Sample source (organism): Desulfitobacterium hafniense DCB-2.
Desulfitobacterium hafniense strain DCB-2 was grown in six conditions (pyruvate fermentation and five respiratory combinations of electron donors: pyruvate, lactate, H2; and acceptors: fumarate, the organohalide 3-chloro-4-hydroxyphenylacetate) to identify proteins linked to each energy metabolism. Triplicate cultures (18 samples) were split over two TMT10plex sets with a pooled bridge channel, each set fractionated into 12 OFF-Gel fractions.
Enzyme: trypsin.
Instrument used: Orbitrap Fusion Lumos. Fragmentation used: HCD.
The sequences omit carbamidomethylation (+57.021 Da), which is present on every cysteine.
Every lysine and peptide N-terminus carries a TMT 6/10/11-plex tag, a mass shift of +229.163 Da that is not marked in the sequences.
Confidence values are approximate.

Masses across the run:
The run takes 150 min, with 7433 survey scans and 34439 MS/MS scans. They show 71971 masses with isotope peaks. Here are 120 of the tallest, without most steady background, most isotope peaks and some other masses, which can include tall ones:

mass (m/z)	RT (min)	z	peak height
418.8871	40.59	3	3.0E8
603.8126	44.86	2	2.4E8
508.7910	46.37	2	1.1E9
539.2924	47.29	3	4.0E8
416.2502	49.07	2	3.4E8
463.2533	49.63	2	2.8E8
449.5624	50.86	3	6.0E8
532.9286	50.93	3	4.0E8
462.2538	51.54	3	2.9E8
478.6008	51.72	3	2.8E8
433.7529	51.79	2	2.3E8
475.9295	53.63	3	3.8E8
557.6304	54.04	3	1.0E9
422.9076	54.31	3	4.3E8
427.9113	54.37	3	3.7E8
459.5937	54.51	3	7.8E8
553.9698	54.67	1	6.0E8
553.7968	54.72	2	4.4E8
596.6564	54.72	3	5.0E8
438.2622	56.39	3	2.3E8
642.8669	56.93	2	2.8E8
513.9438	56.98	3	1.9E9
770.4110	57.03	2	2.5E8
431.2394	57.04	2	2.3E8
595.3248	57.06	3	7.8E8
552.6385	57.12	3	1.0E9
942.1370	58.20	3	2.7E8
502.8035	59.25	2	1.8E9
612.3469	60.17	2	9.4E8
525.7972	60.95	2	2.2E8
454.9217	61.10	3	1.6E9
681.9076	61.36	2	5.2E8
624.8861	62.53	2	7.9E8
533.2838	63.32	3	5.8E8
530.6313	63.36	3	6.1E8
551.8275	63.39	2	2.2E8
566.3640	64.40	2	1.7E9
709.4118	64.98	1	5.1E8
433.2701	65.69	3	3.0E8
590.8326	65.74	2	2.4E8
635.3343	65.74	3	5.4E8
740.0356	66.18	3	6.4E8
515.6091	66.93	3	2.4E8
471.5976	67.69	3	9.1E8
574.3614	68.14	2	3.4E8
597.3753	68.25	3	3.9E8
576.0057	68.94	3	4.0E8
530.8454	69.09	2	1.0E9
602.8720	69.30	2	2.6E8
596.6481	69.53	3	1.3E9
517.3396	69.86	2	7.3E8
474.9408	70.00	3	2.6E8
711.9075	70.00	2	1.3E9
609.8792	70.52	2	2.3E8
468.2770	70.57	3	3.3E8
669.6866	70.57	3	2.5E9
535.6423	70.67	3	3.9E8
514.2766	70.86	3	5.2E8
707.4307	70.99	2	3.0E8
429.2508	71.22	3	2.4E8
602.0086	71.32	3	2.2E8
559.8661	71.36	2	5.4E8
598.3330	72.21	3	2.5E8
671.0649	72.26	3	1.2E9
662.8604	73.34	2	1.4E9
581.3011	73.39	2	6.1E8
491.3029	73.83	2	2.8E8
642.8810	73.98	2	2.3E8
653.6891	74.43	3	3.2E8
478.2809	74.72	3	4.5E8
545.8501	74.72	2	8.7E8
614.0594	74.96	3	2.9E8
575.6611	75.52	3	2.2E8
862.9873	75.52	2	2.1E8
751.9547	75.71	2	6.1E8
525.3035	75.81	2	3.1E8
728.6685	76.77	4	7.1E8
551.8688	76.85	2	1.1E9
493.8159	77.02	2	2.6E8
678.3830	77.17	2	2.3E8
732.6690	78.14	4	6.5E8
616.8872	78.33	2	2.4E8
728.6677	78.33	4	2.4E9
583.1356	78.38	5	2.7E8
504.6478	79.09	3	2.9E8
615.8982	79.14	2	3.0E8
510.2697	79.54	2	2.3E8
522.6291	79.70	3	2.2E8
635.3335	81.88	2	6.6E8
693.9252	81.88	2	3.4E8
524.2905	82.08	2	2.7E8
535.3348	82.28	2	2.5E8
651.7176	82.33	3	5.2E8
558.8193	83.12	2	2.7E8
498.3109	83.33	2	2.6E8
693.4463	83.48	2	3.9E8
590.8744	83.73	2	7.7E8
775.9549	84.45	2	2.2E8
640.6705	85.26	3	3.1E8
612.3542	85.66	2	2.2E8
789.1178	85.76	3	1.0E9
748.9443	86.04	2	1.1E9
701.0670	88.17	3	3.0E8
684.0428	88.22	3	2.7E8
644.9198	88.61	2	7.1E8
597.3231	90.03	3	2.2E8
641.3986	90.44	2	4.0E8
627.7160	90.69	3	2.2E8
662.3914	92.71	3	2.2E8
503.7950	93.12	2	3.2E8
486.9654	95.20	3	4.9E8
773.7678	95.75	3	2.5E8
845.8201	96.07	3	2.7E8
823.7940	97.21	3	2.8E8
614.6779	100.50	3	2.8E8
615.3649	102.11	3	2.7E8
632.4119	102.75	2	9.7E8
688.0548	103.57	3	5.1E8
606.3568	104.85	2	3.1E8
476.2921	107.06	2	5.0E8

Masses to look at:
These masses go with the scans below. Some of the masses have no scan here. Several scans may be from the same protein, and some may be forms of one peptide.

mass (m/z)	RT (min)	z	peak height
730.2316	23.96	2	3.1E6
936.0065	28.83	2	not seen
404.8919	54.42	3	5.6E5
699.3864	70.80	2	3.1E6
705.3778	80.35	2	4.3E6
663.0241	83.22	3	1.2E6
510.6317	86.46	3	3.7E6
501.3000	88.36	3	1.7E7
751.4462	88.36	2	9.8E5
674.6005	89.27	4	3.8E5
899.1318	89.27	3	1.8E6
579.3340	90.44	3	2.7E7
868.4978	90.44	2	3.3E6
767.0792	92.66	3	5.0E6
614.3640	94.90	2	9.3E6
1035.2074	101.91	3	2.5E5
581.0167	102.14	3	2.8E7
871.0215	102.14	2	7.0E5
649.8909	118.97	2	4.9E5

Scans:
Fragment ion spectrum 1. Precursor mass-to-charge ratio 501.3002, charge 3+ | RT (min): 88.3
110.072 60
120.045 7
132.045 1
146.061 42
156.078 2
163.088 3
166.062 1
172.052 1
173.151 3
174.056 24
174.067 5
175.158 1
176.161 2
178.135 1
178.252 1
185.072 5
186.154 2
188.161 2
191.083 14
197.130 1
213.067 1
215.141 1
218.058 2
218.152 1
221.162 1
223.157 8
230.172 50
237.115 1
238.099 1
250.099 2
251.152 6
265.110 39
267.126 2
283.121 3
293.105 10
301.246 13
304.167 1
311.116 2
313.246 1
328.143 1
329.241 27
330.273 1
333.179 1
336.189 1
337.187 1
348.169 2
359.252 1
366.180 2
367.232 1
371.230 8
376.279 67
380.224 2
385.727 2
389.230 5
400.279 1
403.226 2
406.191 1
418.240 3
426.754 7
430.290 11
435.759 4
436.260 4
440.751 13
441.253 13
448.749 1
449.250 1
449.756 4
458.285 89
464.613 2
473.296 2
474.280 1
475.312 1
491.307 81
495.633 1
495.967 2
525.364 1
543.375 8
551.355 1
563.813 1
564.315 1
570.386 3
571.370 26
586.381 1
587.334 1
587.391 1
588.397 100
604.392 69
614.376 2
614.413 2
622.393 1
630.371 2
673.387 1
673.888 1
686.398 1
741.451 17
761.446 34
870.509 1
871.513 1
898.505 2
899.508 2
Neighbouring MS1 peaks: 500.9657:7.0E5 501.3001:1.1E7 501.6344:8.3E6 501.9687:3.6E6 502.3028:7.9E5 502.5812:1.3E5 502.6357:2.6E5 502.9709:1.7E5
Top candidate: VELW(+3.99)HLDK
Estimated confidence: fairly confident, 90%
Fragment annotation:
m/z 458.285: b2
m/z 491.307: y2
m/z 604.392: y3
m/z 376.279: y1
m/z 110.072: H immonium
m/z 230.172: whole tag
m/z 761.446: b4
m/z 329.241: b1
m/z 571.370: b3
m/z 741.451: y4
m/z 301.246: a1
m/z 441.253: b5-H2O^2 M+1
m/z 440.751: b5-H2O^2
m/z 430.290: a2
m/z 223.157: int(HL-CO)
m/z 543.375: a3
m/z 371.230: y4^2
m/z 251.152: int(HL)
m/z 449.756: b5^2
m/z 366.180: int(HLD)
m/z 473.296: y2-H2O
m/z 898.505: b5
m/z 871.513: a5 M+1
m/z 564.315: b7^2 M+1
m/z 870.509: a5
m/z 304.167: int(LW(+3.99))
m/z 474.280: y2-NH3
m/z 586.381: y3-H2O
m/z 587.334: y7^2
m/z 328.143: int(W(+3.99)H)
m/z 359.252: y1-NH3
m/z 563.813: b7^2

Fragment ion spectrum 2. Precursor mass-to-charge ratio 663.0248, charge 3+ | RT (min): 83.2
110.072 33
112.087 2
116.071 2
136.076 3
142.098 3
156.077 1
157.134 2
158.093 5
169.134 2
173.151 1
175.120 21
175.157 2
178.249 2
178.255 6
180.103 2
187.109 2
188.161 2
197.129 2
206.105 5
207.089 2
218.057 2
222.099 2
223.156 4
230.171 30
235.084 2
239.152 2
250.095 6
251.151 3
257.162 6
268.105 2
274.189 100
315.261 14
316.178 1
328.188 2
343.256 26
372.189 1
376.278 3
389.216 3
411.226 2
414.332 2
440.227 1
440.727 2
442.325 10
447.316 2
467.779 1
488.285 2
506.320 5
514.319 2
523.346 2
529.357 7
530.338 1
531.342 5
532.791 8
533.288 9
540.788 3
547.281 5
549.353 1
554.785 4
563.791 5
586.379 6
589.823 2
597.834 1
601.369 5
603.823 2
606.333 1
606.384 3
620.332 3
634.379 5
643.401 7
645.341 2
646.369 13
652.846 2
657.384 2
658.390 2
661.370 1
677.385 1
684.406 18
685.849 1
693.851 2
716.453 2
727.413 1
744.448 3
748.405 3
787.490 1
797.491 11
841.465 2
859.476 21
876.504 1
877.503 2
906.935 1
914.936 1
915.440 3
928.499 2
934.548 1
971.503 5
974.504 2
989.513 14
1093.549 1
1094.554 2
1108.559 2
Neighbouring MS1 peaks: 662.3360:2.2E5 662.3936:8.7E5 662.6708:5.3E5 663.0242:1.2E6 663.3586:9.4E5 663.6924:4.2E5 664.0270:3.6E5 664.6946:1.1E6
Top candidate: IVSGGTDNH(+15.99)LM(+15.99)LVDVR
Estimated confidence: tentative, 40%
Fragment annotation:
m/z 274.189: y2
m/z 110.072: H immonium
m/z 230.171: whole tag
m/z 343.256: b1
m/z 175.120: y1
m/z 859.476: b7
m/z 684.406: y6-CH4SO
m/z 315.261: a1
m/z 797.491: y7-CH4SO
m/z 442.325: b2
m/z 643.401: b5
m/z 529.357: b3
m/z 257.162: y2-NH3
m/z 586.379: b4
m/z 601.369: y5
m/z 563.791: b9^2
m/z 158.093: y1-NH3
m/z 554.785: b9-H2O^2
m/z 744.448: b6
m/z 389.216: y3
m/z 748.405: y6
m/z 620.332: b10^2
m/z 488.285: y4
m/z 187.109: int(VS)
m/z 1108.559: b9-H2O
m/z 693.851: b11^2
m/z 716.453: a6
m/z 841.465: b7-H2O
m/z 268.105: int(NH(+15.99))
m/z 414.332: a2
m/z 328.188: int(LVD)
m/z 112.087: R-NH3 immonium
m/z 372.189: y3-NH3

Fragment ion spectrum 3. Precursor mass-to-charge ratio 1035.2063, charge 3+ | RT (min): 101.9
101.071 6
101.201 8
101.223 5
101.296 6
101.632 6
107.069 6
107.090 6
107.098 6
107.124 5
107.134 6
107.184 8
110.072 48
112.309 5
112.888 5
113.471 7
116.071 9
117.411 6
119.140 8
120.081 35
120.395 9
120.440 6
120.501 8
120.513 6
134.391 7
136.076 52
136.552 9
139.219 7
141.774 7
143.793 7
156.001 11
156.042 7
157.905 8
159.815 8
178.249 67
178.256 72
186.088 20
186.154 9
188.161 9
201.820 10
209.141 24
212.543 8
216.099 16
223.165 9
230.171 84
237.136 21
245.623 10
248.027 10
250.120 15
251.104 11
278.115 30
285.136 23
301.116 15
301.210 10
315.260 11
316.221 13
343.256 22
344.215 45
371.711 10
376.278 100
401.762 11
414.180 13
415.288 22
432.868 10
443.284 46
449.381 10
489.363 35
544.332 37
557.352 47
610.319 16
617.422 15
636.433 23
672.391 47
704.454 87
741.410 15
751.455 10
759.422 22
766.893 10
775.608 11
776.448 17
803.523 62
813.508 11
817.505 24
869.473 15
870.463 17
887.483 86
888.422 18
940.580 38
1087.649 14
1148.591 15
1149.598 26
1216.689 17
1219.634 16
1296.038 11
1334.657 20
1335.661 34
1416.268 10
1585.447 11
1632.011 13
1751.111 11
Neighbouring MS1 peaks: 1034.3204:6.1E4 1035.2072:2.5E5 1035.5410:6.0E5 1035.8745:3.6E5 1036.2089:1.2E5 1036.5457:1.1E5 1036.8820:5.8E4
Top candidate: NVTQSQFNADYNYLEFHVSQIK
Estimated confidence: confident, 99%
Fragment annotation:
m/z 376.278: y1
m/z 704.454: y4
m/z 887.483: b6
m/z 230.171: whole tag
m/z 803.523: y5
m/z 136.076: Y immonium
m/z 110.072: H immonium
m/z 672.391: b4
m/z 443.284: b2
m/z 344.215: b1
m/z 940.580: y6
m/z 544.332: b3
m/z 489.363: y2
m/z 120.081: F immonium
m/z 278.115: int(YN)
m/z 209.141: int(HV-CO)
m/z 285.136: int(FH)
m/z 759.422: b5
m/z 415.288: a2
m/z 237.136: int(HV)
m/z 186.088: int(NA)
m/z 1334.657: b10
m/z 1216.689: y8
m/z 870.463: b6-NH3
m/z 216.099: int(QS)
m/z 1219.634: b9
m/z 617.422: y3
m/z 250.120: int(YN-CO)
m/z 741.410: b5-H2O
m/z 869.473: b6-H2O
m/z 301.116: int(NAD)
m/z 1148.591: b8
m/z 1087.649: y7
m/z 414.180: int(EFH)
m/z 316.221: a1
m/z 101.071: Q immonium

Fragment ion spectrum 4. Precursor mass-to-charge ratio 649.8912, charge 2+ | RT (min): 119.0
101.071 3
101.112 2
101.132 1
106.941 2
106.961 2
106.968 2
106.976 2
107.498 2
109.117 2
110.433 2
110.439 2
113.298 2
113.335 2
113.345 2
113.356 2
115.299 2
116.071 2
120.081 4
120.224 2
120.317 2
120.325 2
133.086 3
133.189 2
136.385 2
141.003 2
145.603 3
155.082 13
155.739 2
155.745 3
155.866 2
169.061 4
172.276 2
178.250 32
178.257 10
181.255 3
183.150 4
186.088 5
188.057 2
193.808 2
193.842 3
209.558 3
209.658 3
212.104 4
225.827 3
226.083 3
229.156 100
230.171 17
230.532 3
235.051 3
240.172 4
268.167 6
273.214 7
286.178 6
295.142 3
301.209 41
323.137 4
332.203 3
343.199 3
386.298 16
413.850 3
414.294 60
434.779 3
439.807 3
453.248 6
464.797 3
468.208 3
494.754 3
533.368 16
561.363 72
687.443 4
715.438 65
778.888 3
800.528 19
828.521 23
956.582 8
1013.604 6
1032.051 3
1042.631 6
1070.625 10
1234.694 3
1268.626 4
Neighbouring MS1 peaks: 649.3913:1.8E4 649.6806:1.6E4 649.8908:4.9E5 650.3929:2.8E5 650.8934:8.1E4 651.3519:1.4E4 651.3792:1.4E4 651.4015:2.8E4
Top candidate: AIFPGIQGGPL
Estimated confidence: confident, 99%
Fragment annotation:
m/z 229.156: y2
m/z 561.363: b3
m/z 715.438: b5
m/z 414.294: b2
m/z 301.209: b1
m/z 828.521: b6
m/z 800.528: a6
m/z 230.171: whole tag
m/z 386.298: a2
m/z 533.368: a3
m/z 155.082: int(PG)
m/z 1070.625: b9
m/z 956.582: b7
m/z 273.214: a1
m/z 286.178: y3
m/z 1042.631: a9
m/z 268.167: y3-H2O
m/z 1013.604: b8
m/z 453.248: int(PGIQG)
m/z 186.088: int(QG)
m/z 212.104: int(GGP)
m/z 120.081: F immonium
m/z 687.443: a5
m/z 343.199: y4
m/z 101.071: Q immonium

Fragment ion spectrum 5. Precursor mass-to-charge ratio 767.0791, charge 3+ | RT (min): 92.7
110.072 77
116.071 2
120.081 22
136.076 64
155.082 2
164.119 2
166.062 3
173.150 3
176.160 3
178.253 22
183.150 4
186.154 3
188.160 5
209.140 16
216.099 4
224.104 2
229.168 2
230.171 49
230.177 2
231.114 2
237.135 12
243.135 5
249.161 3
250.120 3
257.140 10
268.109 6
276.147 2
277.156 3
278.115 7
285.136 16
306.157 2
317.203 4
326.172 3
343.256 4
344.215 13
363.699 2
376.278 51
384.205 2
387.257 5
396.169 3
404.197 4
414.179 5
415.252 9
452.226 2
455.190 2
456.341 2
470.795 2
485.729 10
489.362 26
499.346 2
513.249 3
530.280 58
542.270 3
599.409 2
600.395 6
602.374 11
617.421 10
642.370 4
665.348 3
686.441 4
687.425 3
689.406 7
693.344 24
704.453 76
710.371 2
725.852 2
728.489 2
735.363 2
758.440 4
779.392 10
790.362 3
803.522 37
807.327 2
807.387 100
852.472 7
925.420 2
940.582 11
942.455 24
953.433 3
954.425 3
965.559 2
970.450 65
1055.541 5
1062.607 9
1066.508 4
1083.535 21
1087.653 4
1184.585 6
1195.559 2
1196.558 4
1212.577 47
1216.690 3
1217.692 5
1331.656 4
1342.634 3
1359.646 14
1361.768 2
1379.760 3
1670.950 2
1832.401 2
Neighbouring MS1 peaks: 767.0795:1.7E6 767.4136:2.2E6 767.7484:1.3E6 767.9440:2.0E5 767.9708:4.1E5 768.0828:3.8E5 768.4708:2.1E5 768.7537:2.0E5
Relative to scan 3, the neutral mass is about 804.38 Da lighter. Shared peaks include that scan's y1, y2, y3, y4, y5, y6, y7 and y8. Shifted by that mass: scan 3's b9 to 415.252 (b2 here), b10 to 530.280 (b3 here).
Top candidate: NADYNYLEFHVSQIK
Estimated confidence: confident, 99%
Fragment annotation:
m/z 807.387: b5
m/z 110.072: H immonium
m/z 704.453: y4
m/z 970.450: b6
m/z 136.076: Y immonium
m/z 530.280: b3
m/z 376.278: y1
m/z 230.171: whole tag
m/z 1212.577: b8
m/z 803.522: y5
m/z 489.362: y2
m/z 942.455: a6
m/z 693.344: b4
m/z 120.081: F immonium
m/z 1083.535: b7
m/z 285.136: int(FH)
m/z 209.140: int(HV-CO)
m/z 1359.646: b9
m/z 344.215: b1
m/z 237.135: int(HV)
m/z 940.582: y6
m/z 617.421: y3
m/z 257.140: int(FH-CO)
m/z 779.392: a5
m/z 415.252: b2
m/z 278.115: int(YN)
m/z 600.395: y3-NH3
m/z 1184.585: a8
m/z 387.257: a2
m/z 243.135: int(LE)
m/z 1055.541: a7
m/z 414.179: int(EFH)
m/z 1087.653: y7
m/z 1331.656: a9
m/z 1066.508: b7-NH3
m/z 216.099: int(SQ)
m/z 686.441: y4-H2O
m/z 396.169: int(EFH-H2O)
m/z 249.161: int(YL-CO)
m/z 250.120: int(YN-CO)
m/z 277.156: int(YL)
m/z 1216.690: y8
m/z 513.249: b3-NH3
m/z 790.362: b5-NH3
m/z 953.433: b6-NH3
m/z 687.425: y4-NH3
m/z 665.348: a4
m/z 470.795: y6^2
m/z 384.205: int(FHV)
m/z 452.226: int(HVSQ)
m/z 599.409: y3-H2O
m/z 1195.559: b8-NH3

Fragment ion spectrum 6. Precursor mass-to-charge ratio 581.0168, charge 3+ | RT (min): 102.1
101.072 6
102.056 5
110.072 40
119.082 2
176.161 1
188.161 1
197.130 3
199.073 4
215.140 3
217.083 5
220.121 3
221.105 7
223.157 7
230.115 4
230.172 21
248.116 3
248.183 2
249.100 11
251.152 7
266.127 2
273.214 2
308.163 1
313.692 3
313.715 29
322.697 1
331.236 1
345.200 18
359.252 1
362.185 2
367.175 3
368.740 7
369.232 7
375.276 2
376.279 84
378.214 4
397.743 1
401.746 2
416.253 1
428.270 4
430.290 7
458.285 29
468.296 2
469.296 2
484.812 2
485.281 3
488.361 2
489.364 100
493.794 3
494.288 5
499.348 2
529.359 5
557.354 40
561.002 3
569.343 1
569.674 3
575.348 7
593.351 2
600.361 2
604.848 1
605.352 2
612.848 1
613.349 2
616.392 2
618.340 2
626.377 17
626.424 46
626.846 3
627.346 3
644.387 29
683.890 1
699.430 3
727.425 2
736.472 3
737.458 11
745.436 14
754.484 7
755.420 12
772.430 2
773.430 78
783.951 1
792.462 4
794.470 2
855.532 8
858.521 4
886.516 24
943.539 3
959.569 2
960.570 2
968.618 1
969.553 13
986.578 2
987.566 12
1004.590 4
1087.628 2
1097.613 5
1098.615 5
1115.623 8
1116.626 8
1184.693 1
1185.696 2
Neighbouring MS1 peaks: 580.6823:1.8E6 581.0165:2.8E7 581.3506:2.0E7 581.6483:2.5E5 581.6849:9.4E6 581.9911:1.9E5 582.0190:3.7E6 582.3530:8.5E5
Top candidate: DLVSELTQHLK
Estimated confidence: confident, 99%
Fragment annotation:
m/z 489.364: y2
m/z 376.279: y1
m/z 773.430: b5
m/z 626.424: y3
m/z 557.354: b3
m/z 110.072: H immonium
m/z 313.715: y3^2
m/z 644.387: b4
m/z 458.285: b2
m/z 886.516: b6
m/z 230.172: whole tag
m/z 345.200: b1
m/z 626.377: b4-H2O
m/z 745.436: a5
m/z 969.553: b7-H2O
m/z 755.420: b5-H2O
m/z 987.566: b7
m/z 737.458: y4-NH3
m/z 1116.626: b8 M+1
m/z 855.532: y5
m/z 1115.623: b8
m/z 369.232: y4-NH3^2
m/z 223.157: int(HL-CO)
m/z 251.152: int(HL)
m/z 754.484: y4
m/z 430.290: a2
m/z 575.348: prec-NH3^3
m/z 101.072: Q immonium
m/z 102.056: E immonium
m/z 217.083: int(SE)
m/z 529.359: a3
m/z 1098.615: b8-H2O M+1
m/z 1097.613: b8-H2O
m/z 858.521: a6
m/z 199.073: int(SE-H2O)
m/z 230.115: int(TQ)
m/z 428.270: y5^2
m/z 367.175: int(TQH)
m/z 627.346: b9^2 M+1
m/z 197.130: int(LT-H2O)
m/z 215.140: int(LT)
m/z 736.472: y4-H2O
m/z 626.846: b9^2
m/z 616.392: a4
m/z 484.812: y6^2
m/z 1087.628: a8
m/z 960.570: a7 M+1
m/z 266.127: int(QH)
m/z 959.569: a7
m/z 1185.696: y8 M+1
m/z 1184.693: y8
m/z 359.252: y1-NH3
m/z 968.618: y6

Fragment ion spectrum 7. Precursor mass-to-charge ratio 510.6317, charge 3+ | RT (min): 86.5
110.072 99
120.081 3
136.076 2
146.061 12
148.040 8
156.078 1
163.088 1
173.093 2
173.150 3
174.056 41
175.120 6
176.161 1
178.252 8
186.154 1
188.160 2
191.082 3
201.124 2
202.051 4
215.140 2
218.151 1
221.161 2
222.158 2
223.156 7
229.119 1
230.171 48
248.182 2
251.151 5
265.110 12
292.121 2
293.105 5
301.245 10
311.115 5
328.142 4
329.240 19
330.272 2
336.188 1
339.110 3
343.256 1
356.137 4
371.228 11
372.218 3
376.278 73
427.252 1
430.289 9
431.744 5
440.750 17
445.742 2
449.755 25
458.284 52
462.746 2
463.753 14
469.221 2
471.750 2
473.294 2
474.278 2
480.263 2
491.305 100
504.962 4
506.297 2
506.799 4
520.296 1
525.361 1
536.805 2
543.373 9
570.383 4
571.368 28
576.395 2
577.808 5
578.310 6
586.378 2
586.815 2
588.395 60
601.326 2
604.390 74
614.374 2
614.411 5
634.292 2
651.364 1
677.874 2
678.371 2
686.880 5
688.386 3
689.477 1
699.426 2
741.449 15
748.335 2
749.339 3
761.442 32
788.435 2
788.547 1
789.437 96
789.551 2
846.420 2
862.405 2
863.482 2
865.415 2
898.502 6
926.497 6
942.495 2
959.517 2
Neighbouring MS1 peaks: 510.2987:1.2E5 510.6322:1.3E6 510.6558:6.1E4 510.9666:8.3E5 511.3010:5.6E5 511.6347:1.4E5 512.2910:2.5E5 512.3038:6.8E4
Relative to scan 1, the neutral mass is about 27.99 Da heavier. The peaks in common include scan 1's b1, b2, b3, y1, y2, y3, y4 and y4^2. Shifted by that mass, divided by the ion's charge: that scan's b4 to 789.437, b5 to 926.497, b5^2 to 463.753, b7^2 to 577.808, y7^2 to 601.326.
Top candidate: VELW(+31.99)HLDK
Estimated confidence: fairly confident, 90%
Fragment annotation:
m/z 491.305: y2
m/z 110.072: H immonium
m/z 789.437: b4
m/z 604.390: y3
m/z 376.278: y1
m/z 458.284: b2
m/z 230.171: whole tag
m/z 761.442: a4
m/z 571.368: b3
m/z 329.240: b1
m/z 741.449: y4
m/z 463.753: b5^2
m/z 371.228: y4^2
m/z 301.245: a1
m/z 430.289: a2
m/z 543.373: a3
m/z 223.156: int(HL-CO)
m/z 926.497: b5
m/z 578.310: b7^2 M+1
m/z 898.502: a5
m/z 577.808: b7^2
m/z 251.151: int(HL)
m/z 356.137: int(W(+31.99)H)
m/z 328.142: int(W(+31.99)H-CO)
m/z 471.750: y5-NH3^2
m/z 201.124: int(LD-CO)
m/z 536.805: y6^2
m/z 474.278: y2-NH3
m/z 601.326: y7^2
m/z 959.517: y5
m/z 942.495: y5-NH3
m/z 469.221: int(LW(+31.99)H)
m/z 473.294: y2-H2O
m/z 586.378: y3-H2O
m/z 480.263: y5^2
m/z 229.119: int(LD)
m/z 520.296: b6^2

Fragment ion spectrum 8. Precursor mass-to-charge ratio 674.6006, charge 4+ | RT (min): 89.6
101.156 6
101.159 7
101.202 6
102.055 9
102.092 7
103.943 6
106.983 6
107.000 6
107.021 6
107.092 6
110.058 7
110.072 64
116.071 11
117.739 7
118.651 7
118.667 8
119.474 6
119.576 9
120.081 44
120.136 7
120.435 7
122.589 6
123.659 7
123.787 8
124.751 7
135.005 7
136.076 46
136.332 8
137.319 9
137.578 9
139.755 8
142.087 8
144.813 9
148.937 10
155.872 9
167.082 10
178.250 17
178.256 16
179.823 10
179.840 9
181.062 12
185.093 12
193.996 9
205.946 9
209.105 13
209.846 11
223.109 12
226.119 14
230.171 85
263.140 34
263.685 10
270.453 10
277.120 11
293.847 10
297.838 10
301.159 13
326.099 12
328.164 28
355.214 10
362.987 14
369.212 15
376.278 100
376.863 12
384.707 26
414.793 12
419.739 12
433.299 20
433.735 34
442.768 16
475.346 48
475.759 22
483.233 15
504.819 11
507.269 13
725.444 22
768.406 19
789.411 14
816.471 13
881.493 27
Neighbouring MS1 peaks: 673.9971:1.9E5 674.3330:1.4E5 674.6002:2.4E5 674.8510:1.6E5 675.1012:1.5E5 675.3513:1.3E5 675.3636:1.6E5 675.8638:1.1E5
Top candidate: HCQLICIEEGAPSVM(+15.99)SYVK
Estimated confidence: fairly confident, 90%
Fragment annotation:
m/z 376.278: y1
m/z 230.171: whole tag
m/z 110.072: H immonium
m/z 475.346: y2
m/z 136.076: Y immonium
m/z 328.164: b3^2
m/z 881.493: b5
m/z 384.707: b4^2
m/z 725.444: y4
m/z 768.406: b4
m/z 226.119: int(GAP)
m/z 102.055: E immonium

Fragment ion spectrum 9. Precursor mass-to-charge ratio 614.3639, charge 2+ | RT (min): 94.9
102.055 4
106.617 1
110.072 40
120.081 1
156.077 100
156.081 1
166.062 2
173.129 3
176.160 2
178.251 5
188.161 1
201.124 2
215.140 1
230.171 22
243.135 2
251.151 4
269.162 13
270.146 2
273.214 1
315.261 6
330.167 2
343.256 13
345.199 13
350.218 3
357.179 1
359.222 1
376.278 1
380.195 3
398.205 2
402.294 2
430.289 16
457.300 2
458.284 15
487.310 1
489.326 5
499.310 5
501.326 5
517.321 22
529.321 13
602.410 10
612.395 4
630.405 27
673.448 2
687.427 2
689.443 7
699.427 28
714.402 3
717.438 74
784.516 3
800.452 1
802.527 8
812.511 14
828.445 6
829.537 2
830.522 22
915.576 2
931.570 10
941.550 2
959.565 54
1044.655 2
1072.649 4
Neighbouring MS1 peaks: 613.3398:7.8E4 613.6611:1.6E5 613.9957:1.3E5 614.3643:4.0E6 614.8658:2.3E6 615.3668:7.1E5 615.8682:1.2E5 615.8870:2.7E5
Top candidate: LSSLSIEIH
Estimated confidence: confident, 99%
Fragment annotation:
m/z 156.077: y1
m/z 717.438: b5
m/z 959.565: b7
m/z 110.072: H immonium
m/z 699.427: b5-H2O
m/z 630.405: b4
m/z 517.321: b3
m/z 830.522: b6
m/z 230.171: whole tag
m/z 430.289: b2
m/z 812.511: b6-H2O
m/z 269.162: y2
m/z 343.256: b1
m/z 602.410: a4
m/z 931.570: a7
m/z 802.527: a6
m/z 689.443: a5
m/z 315.261: a1
m/z 499.310: b3-H2O
m/z 489.326: a3
m/z 102.055: E immonium
m/z 612.395: b4-H2O
m/z 251.151: y2-H2O
m/z 1072.649: b8
m/z 173.129: int(SL-CO)
m/z 380.195: y3-H2O
m/z 1044.655: a8
m/z 941.550: b7-H2O
m/z 398.205: y3
m/z 201.124: int(SL)
m/z 402.294: a2
m/z 330.167: int(SIE)
m/z 243.135: int(IE)
m/z 215.140: int(IE-CO)

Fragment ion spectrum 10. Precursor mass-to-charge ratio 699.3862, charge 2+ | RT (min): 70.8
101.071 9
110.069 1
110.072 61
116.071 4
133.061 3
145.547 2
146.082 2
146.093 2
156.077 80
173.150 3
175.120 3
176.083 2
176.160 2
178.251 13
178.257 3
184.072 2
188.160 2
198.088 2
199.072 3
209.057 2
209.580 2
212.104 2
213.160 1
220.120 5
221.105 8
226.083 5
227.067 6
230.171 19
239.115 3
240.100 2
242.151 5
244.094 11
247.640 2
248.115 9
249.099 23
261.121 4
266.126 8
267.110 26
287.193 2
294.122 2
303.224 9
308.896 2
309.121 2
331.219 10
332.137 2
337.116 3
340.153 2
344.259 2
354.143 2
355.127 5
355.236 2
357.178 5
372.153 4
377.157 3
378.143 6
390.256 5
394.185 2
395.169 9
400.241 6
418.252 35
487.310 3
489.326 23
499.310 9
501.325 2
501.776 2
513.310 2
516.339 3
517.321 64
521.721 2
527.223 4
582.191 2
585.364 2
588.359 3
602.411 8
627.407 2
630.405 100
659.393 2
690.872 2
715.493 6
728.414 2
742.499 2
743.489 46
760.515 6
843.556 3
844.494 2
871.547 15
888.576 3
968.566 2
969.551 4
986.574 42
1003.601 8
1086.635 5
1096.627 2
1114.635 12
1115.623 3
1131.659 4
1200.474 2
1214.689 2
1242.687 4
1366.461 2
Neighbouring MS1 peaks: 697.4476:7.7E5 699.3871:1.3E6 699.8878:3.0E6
Top candidate: TSVLLQDQQH
Estimated confidence: confident, 99%
Fragment annotation:
m/z 630.405: b4
m/z 156.077: y1
m/z 517.321: b3
m/z 110.072: H immonium
m/z 743.489: b5
m/z 986.574: b7
m/z 418.252: b2
m/z 267.110: y2-NH3
m/z 489.326: a3
m/z 230.171: whole tag
m/z 871.547: b6
m/z 1114.635: b8
m/z 244.094: int(QD)
m/z 331.219: b1
m/z 395.169: y3-NH3
m/z 499.310: b3-H2O
m/z 101.071: Q immonium
m/z 303.224: a1
m/z 602.411: a4
m/z 266.126: y2-H2O
m/z 715.493: a5
m/z 400.241: b2-H2O
m/z 242.151: int(LQ)
m/z 357.178: int(LQD)
m/z 390.256: a2
m/z 1086.635: a8
m/z 1242.687: b9
m/z 969.551: b7-NH3
m/z 527.223: y4
m/z 372.153: int(QDQ)
m/z 843.556: a6
m/z 690.872: prec-NH3^2
m/z 1096.627: b8-H2O
m/z 394.185: y3-H2O
m/z 968.566: b7-H2O
m/z 355.236: int(LLQ)
m/z 213.160: int(VL)

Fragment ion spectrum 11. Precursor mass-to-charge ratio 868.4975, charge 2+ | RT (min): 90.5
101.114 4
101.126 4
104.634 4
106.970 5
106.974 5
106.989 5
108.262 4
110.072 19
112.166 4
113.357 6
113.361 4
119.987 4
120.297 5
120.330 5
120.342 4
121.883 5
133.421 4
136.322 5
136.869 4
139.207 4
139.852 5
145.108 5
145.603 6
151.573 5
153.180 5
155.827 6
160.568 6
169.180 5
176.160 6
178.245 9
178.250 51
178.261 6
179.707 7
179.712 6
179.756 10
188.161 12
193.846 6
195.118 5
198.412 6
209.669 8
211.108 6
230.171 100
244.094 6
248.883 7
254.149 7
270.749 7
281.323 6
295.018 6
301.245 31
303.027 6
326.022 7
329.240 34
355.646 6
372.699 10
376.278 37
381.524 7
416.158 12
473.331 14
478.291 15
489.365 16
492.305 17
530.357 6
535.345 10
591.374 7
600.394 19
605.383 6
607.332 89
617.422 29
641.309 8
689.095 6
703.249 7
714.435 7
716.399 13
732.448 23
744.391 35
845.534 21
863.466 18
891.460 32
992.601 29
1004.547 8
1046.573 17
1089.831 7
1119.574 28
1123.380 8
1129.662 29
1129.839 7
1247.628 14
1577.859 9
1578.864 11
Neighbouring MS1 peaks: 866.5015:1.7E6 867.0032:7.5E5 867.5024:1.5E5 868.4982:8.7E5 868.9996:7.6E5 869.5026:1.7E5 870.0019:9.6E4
Top candidate: VYDHFIDQIK
Estimated confidence: confident, 99%
Fragment annotation:
m/z 230.171: whole tag
m/z 607.332: b3
m/z 376.278: y1
m/z 744.391: b4
m/z 329.240: b1
m/z 891.460: b5
m/z 301.245: a1
m/z 992.601: y6
m/z 617.422: y3
m/z 1129.662: y7
m/z 1119.574: b7
m/z 732.448: y4
m/z 845.534: y5
m/z 600.394: y3-NH3
m/z 110.072: H immonium
m/z 863.466: a5
m/z 492.305: b2
m/z 489.365: y2
m/z 1247.628: b8
m/z 716.399: a4
m/z 416.158: int(YDH)
m/z 1004.547: b6
m/z 714.435: y4-H2O
m/z 244.094: int(DQ)

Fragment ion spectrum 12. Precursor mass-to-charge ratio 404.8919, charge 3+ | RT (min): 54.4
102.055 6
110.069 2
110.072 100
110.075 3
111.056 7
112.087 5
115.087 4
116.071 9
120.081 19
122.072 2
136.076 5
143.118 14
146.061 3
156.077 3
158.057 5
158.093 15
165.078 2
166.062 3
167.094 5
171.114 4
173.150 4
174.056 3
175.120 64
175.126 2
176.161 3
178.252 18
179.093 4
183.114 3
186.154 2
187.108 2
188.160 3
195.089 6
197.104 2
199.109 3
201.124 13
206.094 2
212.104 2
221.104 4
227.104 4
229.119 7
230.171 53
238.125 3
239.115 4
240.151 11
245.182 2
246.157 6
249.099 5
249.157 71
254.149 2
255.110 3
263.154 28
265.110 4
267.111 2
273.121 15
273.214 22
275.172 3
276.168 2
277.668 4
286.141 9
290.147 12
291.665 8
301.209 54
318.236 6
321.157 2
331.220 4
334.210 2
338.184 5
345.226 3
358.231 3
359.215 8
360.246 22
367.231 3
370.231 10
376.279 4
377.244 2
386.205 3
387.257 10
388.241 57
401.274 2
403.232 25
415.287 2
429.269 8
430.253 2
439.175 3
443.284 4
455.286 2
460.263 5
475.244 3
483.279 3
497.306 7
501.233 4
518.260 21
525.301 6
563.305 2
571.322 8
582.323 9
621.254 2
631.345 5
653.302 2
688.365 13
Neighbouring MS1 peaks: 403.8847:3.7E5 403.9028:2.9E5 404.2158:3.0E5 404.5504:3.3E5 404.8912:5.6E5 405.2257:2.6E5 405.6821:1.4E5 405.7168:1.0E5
Top candidate: ASHGIN(+0.98)LDR
Estimated confidence: confident, 99%
Fragment annotation:
m/z 110.072: H immonium
m/z 175.120: y1
m/z 388.241: b2
m/z 301.209: b1
m/z 230.171: whole tag
m/z 263.154: b3^2
m/z 403.232: y3
m/z 273.214: a1
m/z 360.246: a2
m/z 518.260: y4
m/z 273.121: y2-NH3
m/z 158.093: y1-NH3
m/z 143.118: int(GI-CO)
m/z 201.124: int(IN(+0.98)-CO)
m/z 688.365: y6
m/z 290.147: y2
m/z 370.231: b2-H2O
m/z 582.323: b4
m/z 286.141: int(GIN(+0.98))
m/z 291.665: b4^2
m/z 229.119: int(IN(+0.98))
m/z 497.306: a3
m/z 525.301: b3
m/z 195.089: int(HG)
m/z 631.345: y5
m/z 167.094: int(HG-CO)
m/z 112.087: R-NH3 immonium
m/z 501.233: y4-NH3
m/z 171.114: int(GI)
m/z 386.205: y3-NH3
m/z 254.149: b3-H2O^2

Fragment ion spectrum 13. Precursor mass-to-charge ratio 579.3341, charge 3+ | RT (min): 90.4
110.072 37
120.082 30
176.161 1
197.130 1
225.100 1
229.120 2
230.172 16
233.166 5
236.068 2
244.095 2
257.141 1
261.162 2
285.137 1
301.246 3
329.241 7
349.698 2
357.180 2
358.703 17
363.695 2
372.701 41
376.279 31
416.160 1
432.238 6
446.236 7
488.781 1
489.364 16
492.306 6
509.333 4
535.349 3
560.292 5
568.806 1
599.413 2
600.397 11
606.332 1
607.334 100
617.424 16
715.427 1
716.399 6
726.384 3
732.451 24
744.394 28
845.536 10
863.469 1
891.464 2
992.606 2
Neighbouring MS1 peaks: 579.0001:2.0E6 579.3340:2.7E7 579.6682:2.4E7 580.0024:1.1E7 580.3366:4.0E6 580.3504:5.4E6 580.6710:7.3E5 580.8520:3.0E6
The same neutral mass as scan 11, in a different charge state and at about the same time. Shared peaks include scan 11's b4, b5, y1, y2, y3, y4, y5 and y6.
Top candidate: VYDHFIDQIK
Estimated confidence: confident, 99%
Fragment annotation:
m/z 607.334: b3
m/z 372.701: b4^2
m/z 110.072: H immonium
m/z 376.279: y1
m/z 120.082: F immonium
m/z 744.394: b4
m/z 732.451: y4
m/z 617.424: y3
m/z 230.172: whole tag
m/z 489.364: y2
m/z 600.397: y3-NH3
m/z 845.536: y5
m/z 329.241: b1
m/z 446.236: b5^2
m/z 716.399: a4
m/z 492.306: b2
m/z 560.292: b7^2
m/z 233.166: int(FI-CO)
m/z 301.246: a1
m/z 726.384: b4-H2O
m/z 244.095: int(DQ)
m/z 891.464: b5
m/z 992.606: y6
m/z 363.695: b4-H2O^2
m/z 599.413: y3-H2O
m/z 229.120: int(ID)
m/z 261.162: int(FI)
m/z 357.180: int(IDQ)
m/z 715.427: y4-NH3
m/z 257.141: int(HF-CO)
m/z 863.469: a5
m/z 416.160: int(YDH)
m/z 285.137: int(HF)

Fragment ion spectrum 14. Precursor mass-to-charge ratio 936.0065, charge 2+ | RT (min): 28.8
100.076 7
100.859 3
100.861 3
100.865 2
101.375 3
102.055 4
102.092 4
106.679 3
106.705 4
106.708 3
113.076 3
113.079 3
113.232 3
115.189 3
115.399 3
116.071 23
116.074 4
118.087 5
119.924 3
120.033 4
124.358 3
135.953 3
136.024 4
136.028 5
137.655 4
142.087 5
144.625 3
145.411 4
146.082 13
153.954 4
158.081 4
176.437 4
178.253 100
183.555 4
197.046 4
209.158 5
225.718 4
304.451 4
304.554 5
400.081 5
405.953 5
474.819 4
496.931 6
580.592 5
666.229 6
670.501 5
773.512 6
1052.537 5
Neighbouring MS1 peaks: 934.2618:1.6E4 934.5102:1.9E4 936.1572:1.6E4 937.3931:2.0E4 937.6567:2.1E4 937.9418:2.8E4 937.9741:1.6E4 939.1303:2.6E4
Top candidate: unidentified

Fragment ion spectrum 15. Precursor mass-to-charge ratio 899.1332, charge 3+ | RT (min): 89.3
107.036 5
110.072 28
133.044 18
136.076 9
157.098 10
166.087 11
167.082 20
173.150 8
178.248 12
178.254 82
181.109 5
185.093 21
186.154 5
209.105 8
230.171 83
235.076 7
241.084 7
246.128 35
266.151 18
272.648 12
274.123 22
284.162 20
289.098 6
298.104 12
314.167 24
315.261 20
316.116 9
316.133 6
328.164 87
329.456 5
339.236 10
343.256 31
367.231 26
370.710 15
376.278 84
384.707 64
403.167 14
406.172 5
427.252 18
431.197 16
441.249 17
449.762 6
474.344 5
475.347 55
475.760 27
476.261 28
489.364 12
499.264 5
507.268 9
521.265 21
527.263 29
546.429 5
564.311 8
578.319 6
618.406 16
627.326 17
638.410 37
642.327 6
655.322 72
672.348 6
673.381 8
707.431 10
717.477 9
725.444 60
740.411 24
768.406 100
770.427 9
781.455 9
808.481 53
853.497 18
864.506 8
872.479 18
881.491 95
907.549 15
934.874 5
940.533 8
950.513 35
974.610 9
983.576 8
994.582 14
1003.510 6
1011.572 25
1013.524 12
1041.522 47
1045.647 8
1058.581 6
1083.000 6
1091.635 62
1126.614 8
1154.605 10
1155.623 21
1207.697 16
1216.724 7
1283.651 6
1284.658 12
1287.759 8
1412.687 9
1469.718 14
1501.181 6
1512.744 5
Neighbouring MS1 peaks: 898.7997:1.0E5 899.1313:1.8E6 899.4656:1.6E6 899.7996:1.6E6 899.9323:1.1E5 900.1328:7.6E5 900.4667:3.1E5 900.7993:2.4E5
The same neutral mass as scan 8, in a different charge state and at about the same time. The peaks in common include scan 8's b3^2, b4, b4^2, b5, y1, y2 and y4.
Top candidate: HCQLICIEEGAPSVM(+15.99)SYVK
Estimated confidence: confident, 99%
Fragment annotation:
m/z 768.406: b4
m/z 881.491: b5
m/z 328.164: b3^2
m/z 376.278: y1
m/z 230.171: whole tag
m/z 655.322: b3
m/z 384.707: b4^2
m/z 1091.635: y8-CH4SO
m/z 725.444: y4
m/z 475.347: y2
m/z 808.481: y5-CH4SO
m/z 1041.522: b6
m/z 638.410: y3
m/z 246.128: int(IC-CO)
m/z 527.263: b2
m/z 110.072: H immonium
m/z 367.231: b1
m/z 740.411: a4
m/z 274.123: int(IC)
m/z 185.093: int(PS)
m/z 521.265: b6^2
m/z 1155.623: y8
m/z 167.082: int(PS-H2O)
m/z 284.162: int(PSV)
m/z 133.044: C(cam) immonium
m/z 872.479: y5
m/z 266.151: int(PSV-H2O)
m/z 853.497: a5
m/z 627.326: a3
m/z 441.249: b5^2
m/z 431.197: int(PSVM(+15.99))
m/z 907.549: y6-CH4SO
m/z 994.582: y7-CH4SO
m/z 403.167: int(CIE)
m/z 1469.718: b10
m/z 298.104: int(EEG-H2O)
m/z 1013.524: a6
m/z 157.098: int(PS-CO)
m/z 1154.605: b7
m/z 339.236: a1
m/z 707.431: y4-H2O
m/z 316.116: int(EEG)
m/z 136.076: Y immonium
m/z 1412.687: b9
m/z 1126.614: a7
m/z 235.076: int(M(+15.99)S)
m/z 578.319: y8^2
m/z 289.098: int(CQ)
m/z 1058.581: y7
m/z 642.327: b8^2
m/z 1283.651: b8
m/z 499.264: a2

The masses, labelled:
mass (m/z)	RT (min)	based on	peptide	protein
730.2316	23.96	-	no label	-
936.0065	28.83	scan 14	no label	-
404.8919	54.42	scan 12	ASHGIN(+0.98)LDR	rplI
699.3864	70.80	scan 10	TSVLLQDQQH	Histone deacetylase superfamily (B8FWE7)
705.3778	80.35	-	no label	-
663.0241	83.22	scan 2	IVSGGTDNH(+15.99)LM(+15.99)LVDVR (only a guess)	glyA, if the peptide is right
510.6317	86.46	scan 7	VELW(+31.99)HLDK	Histone deacetylase superfamily (B8FWE7)
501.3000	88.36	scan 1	VELW(+3.99)HLDK	Histone deacetylase superfamily (B8FWE7)
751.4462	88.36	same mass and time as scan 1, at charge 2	VELW(+3.99)HLDK	Histone deacetylase superfamily (B8FWE7)
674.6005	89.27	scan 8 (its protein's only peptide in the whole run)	HCQLICIEEGAPSVM(+15.99)SYVK	Thiamine-binding protein domain-containing protein (B8FX53) (rests on one peptide)
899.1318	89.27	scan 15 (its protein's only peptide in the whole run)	HCQLICIEEGAPSVM(+15.99)SYVK	Thiamine-binding protein domain-containing protein (B8FX53) (rests on one peptide)
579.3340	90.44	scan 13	VYDHFIDQIK	Radical SAM domain protein (B8FYM5)
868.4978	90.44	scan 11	VYDHFIDQIK	Radical SAM domain protein (B8FYM5)
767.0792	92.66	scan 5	NADYNYLEFHVSQIK	Radical SAM domain protein (B8FYM5)
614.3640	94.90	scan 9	LSSLSIEIH	rplI
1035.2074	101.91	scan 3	NVTQSQFNADYNYLEFHVSQIK	Radical SAM domain protein (B8FYM5)
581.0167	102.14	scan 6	DLVSELTQHLK	Radical SAM domain protein (B8FYM5)
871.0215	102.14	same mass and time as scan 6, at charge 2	DLVSELTQHLK	Radical SAM domain protein (B8FYM5)
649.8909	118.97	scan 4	AIFPGIQGGPL	glyA

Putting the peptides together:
- Scans 1, 7 and 10: 2 peptides of Histone deacetylase superfamily (Dhaf_2733, B8FWE7). These scans cover residues 417-426 and 429-436 of its 441 residues.
- Scans 3, 5, 6, 11 and 13: 4 peptides of Radical SAM domain protein (Dhaf_2925, B8FYM5). These scans cover residues 28-37, 123-133 and 375-396 of its 440 residues.
- Scans 9 and 12: 2 peptides of Large ribosomal subunit protein bL9 (rplI, B8G0I9). These scans cover residues 72-80 and 104-112 of its 148 residues.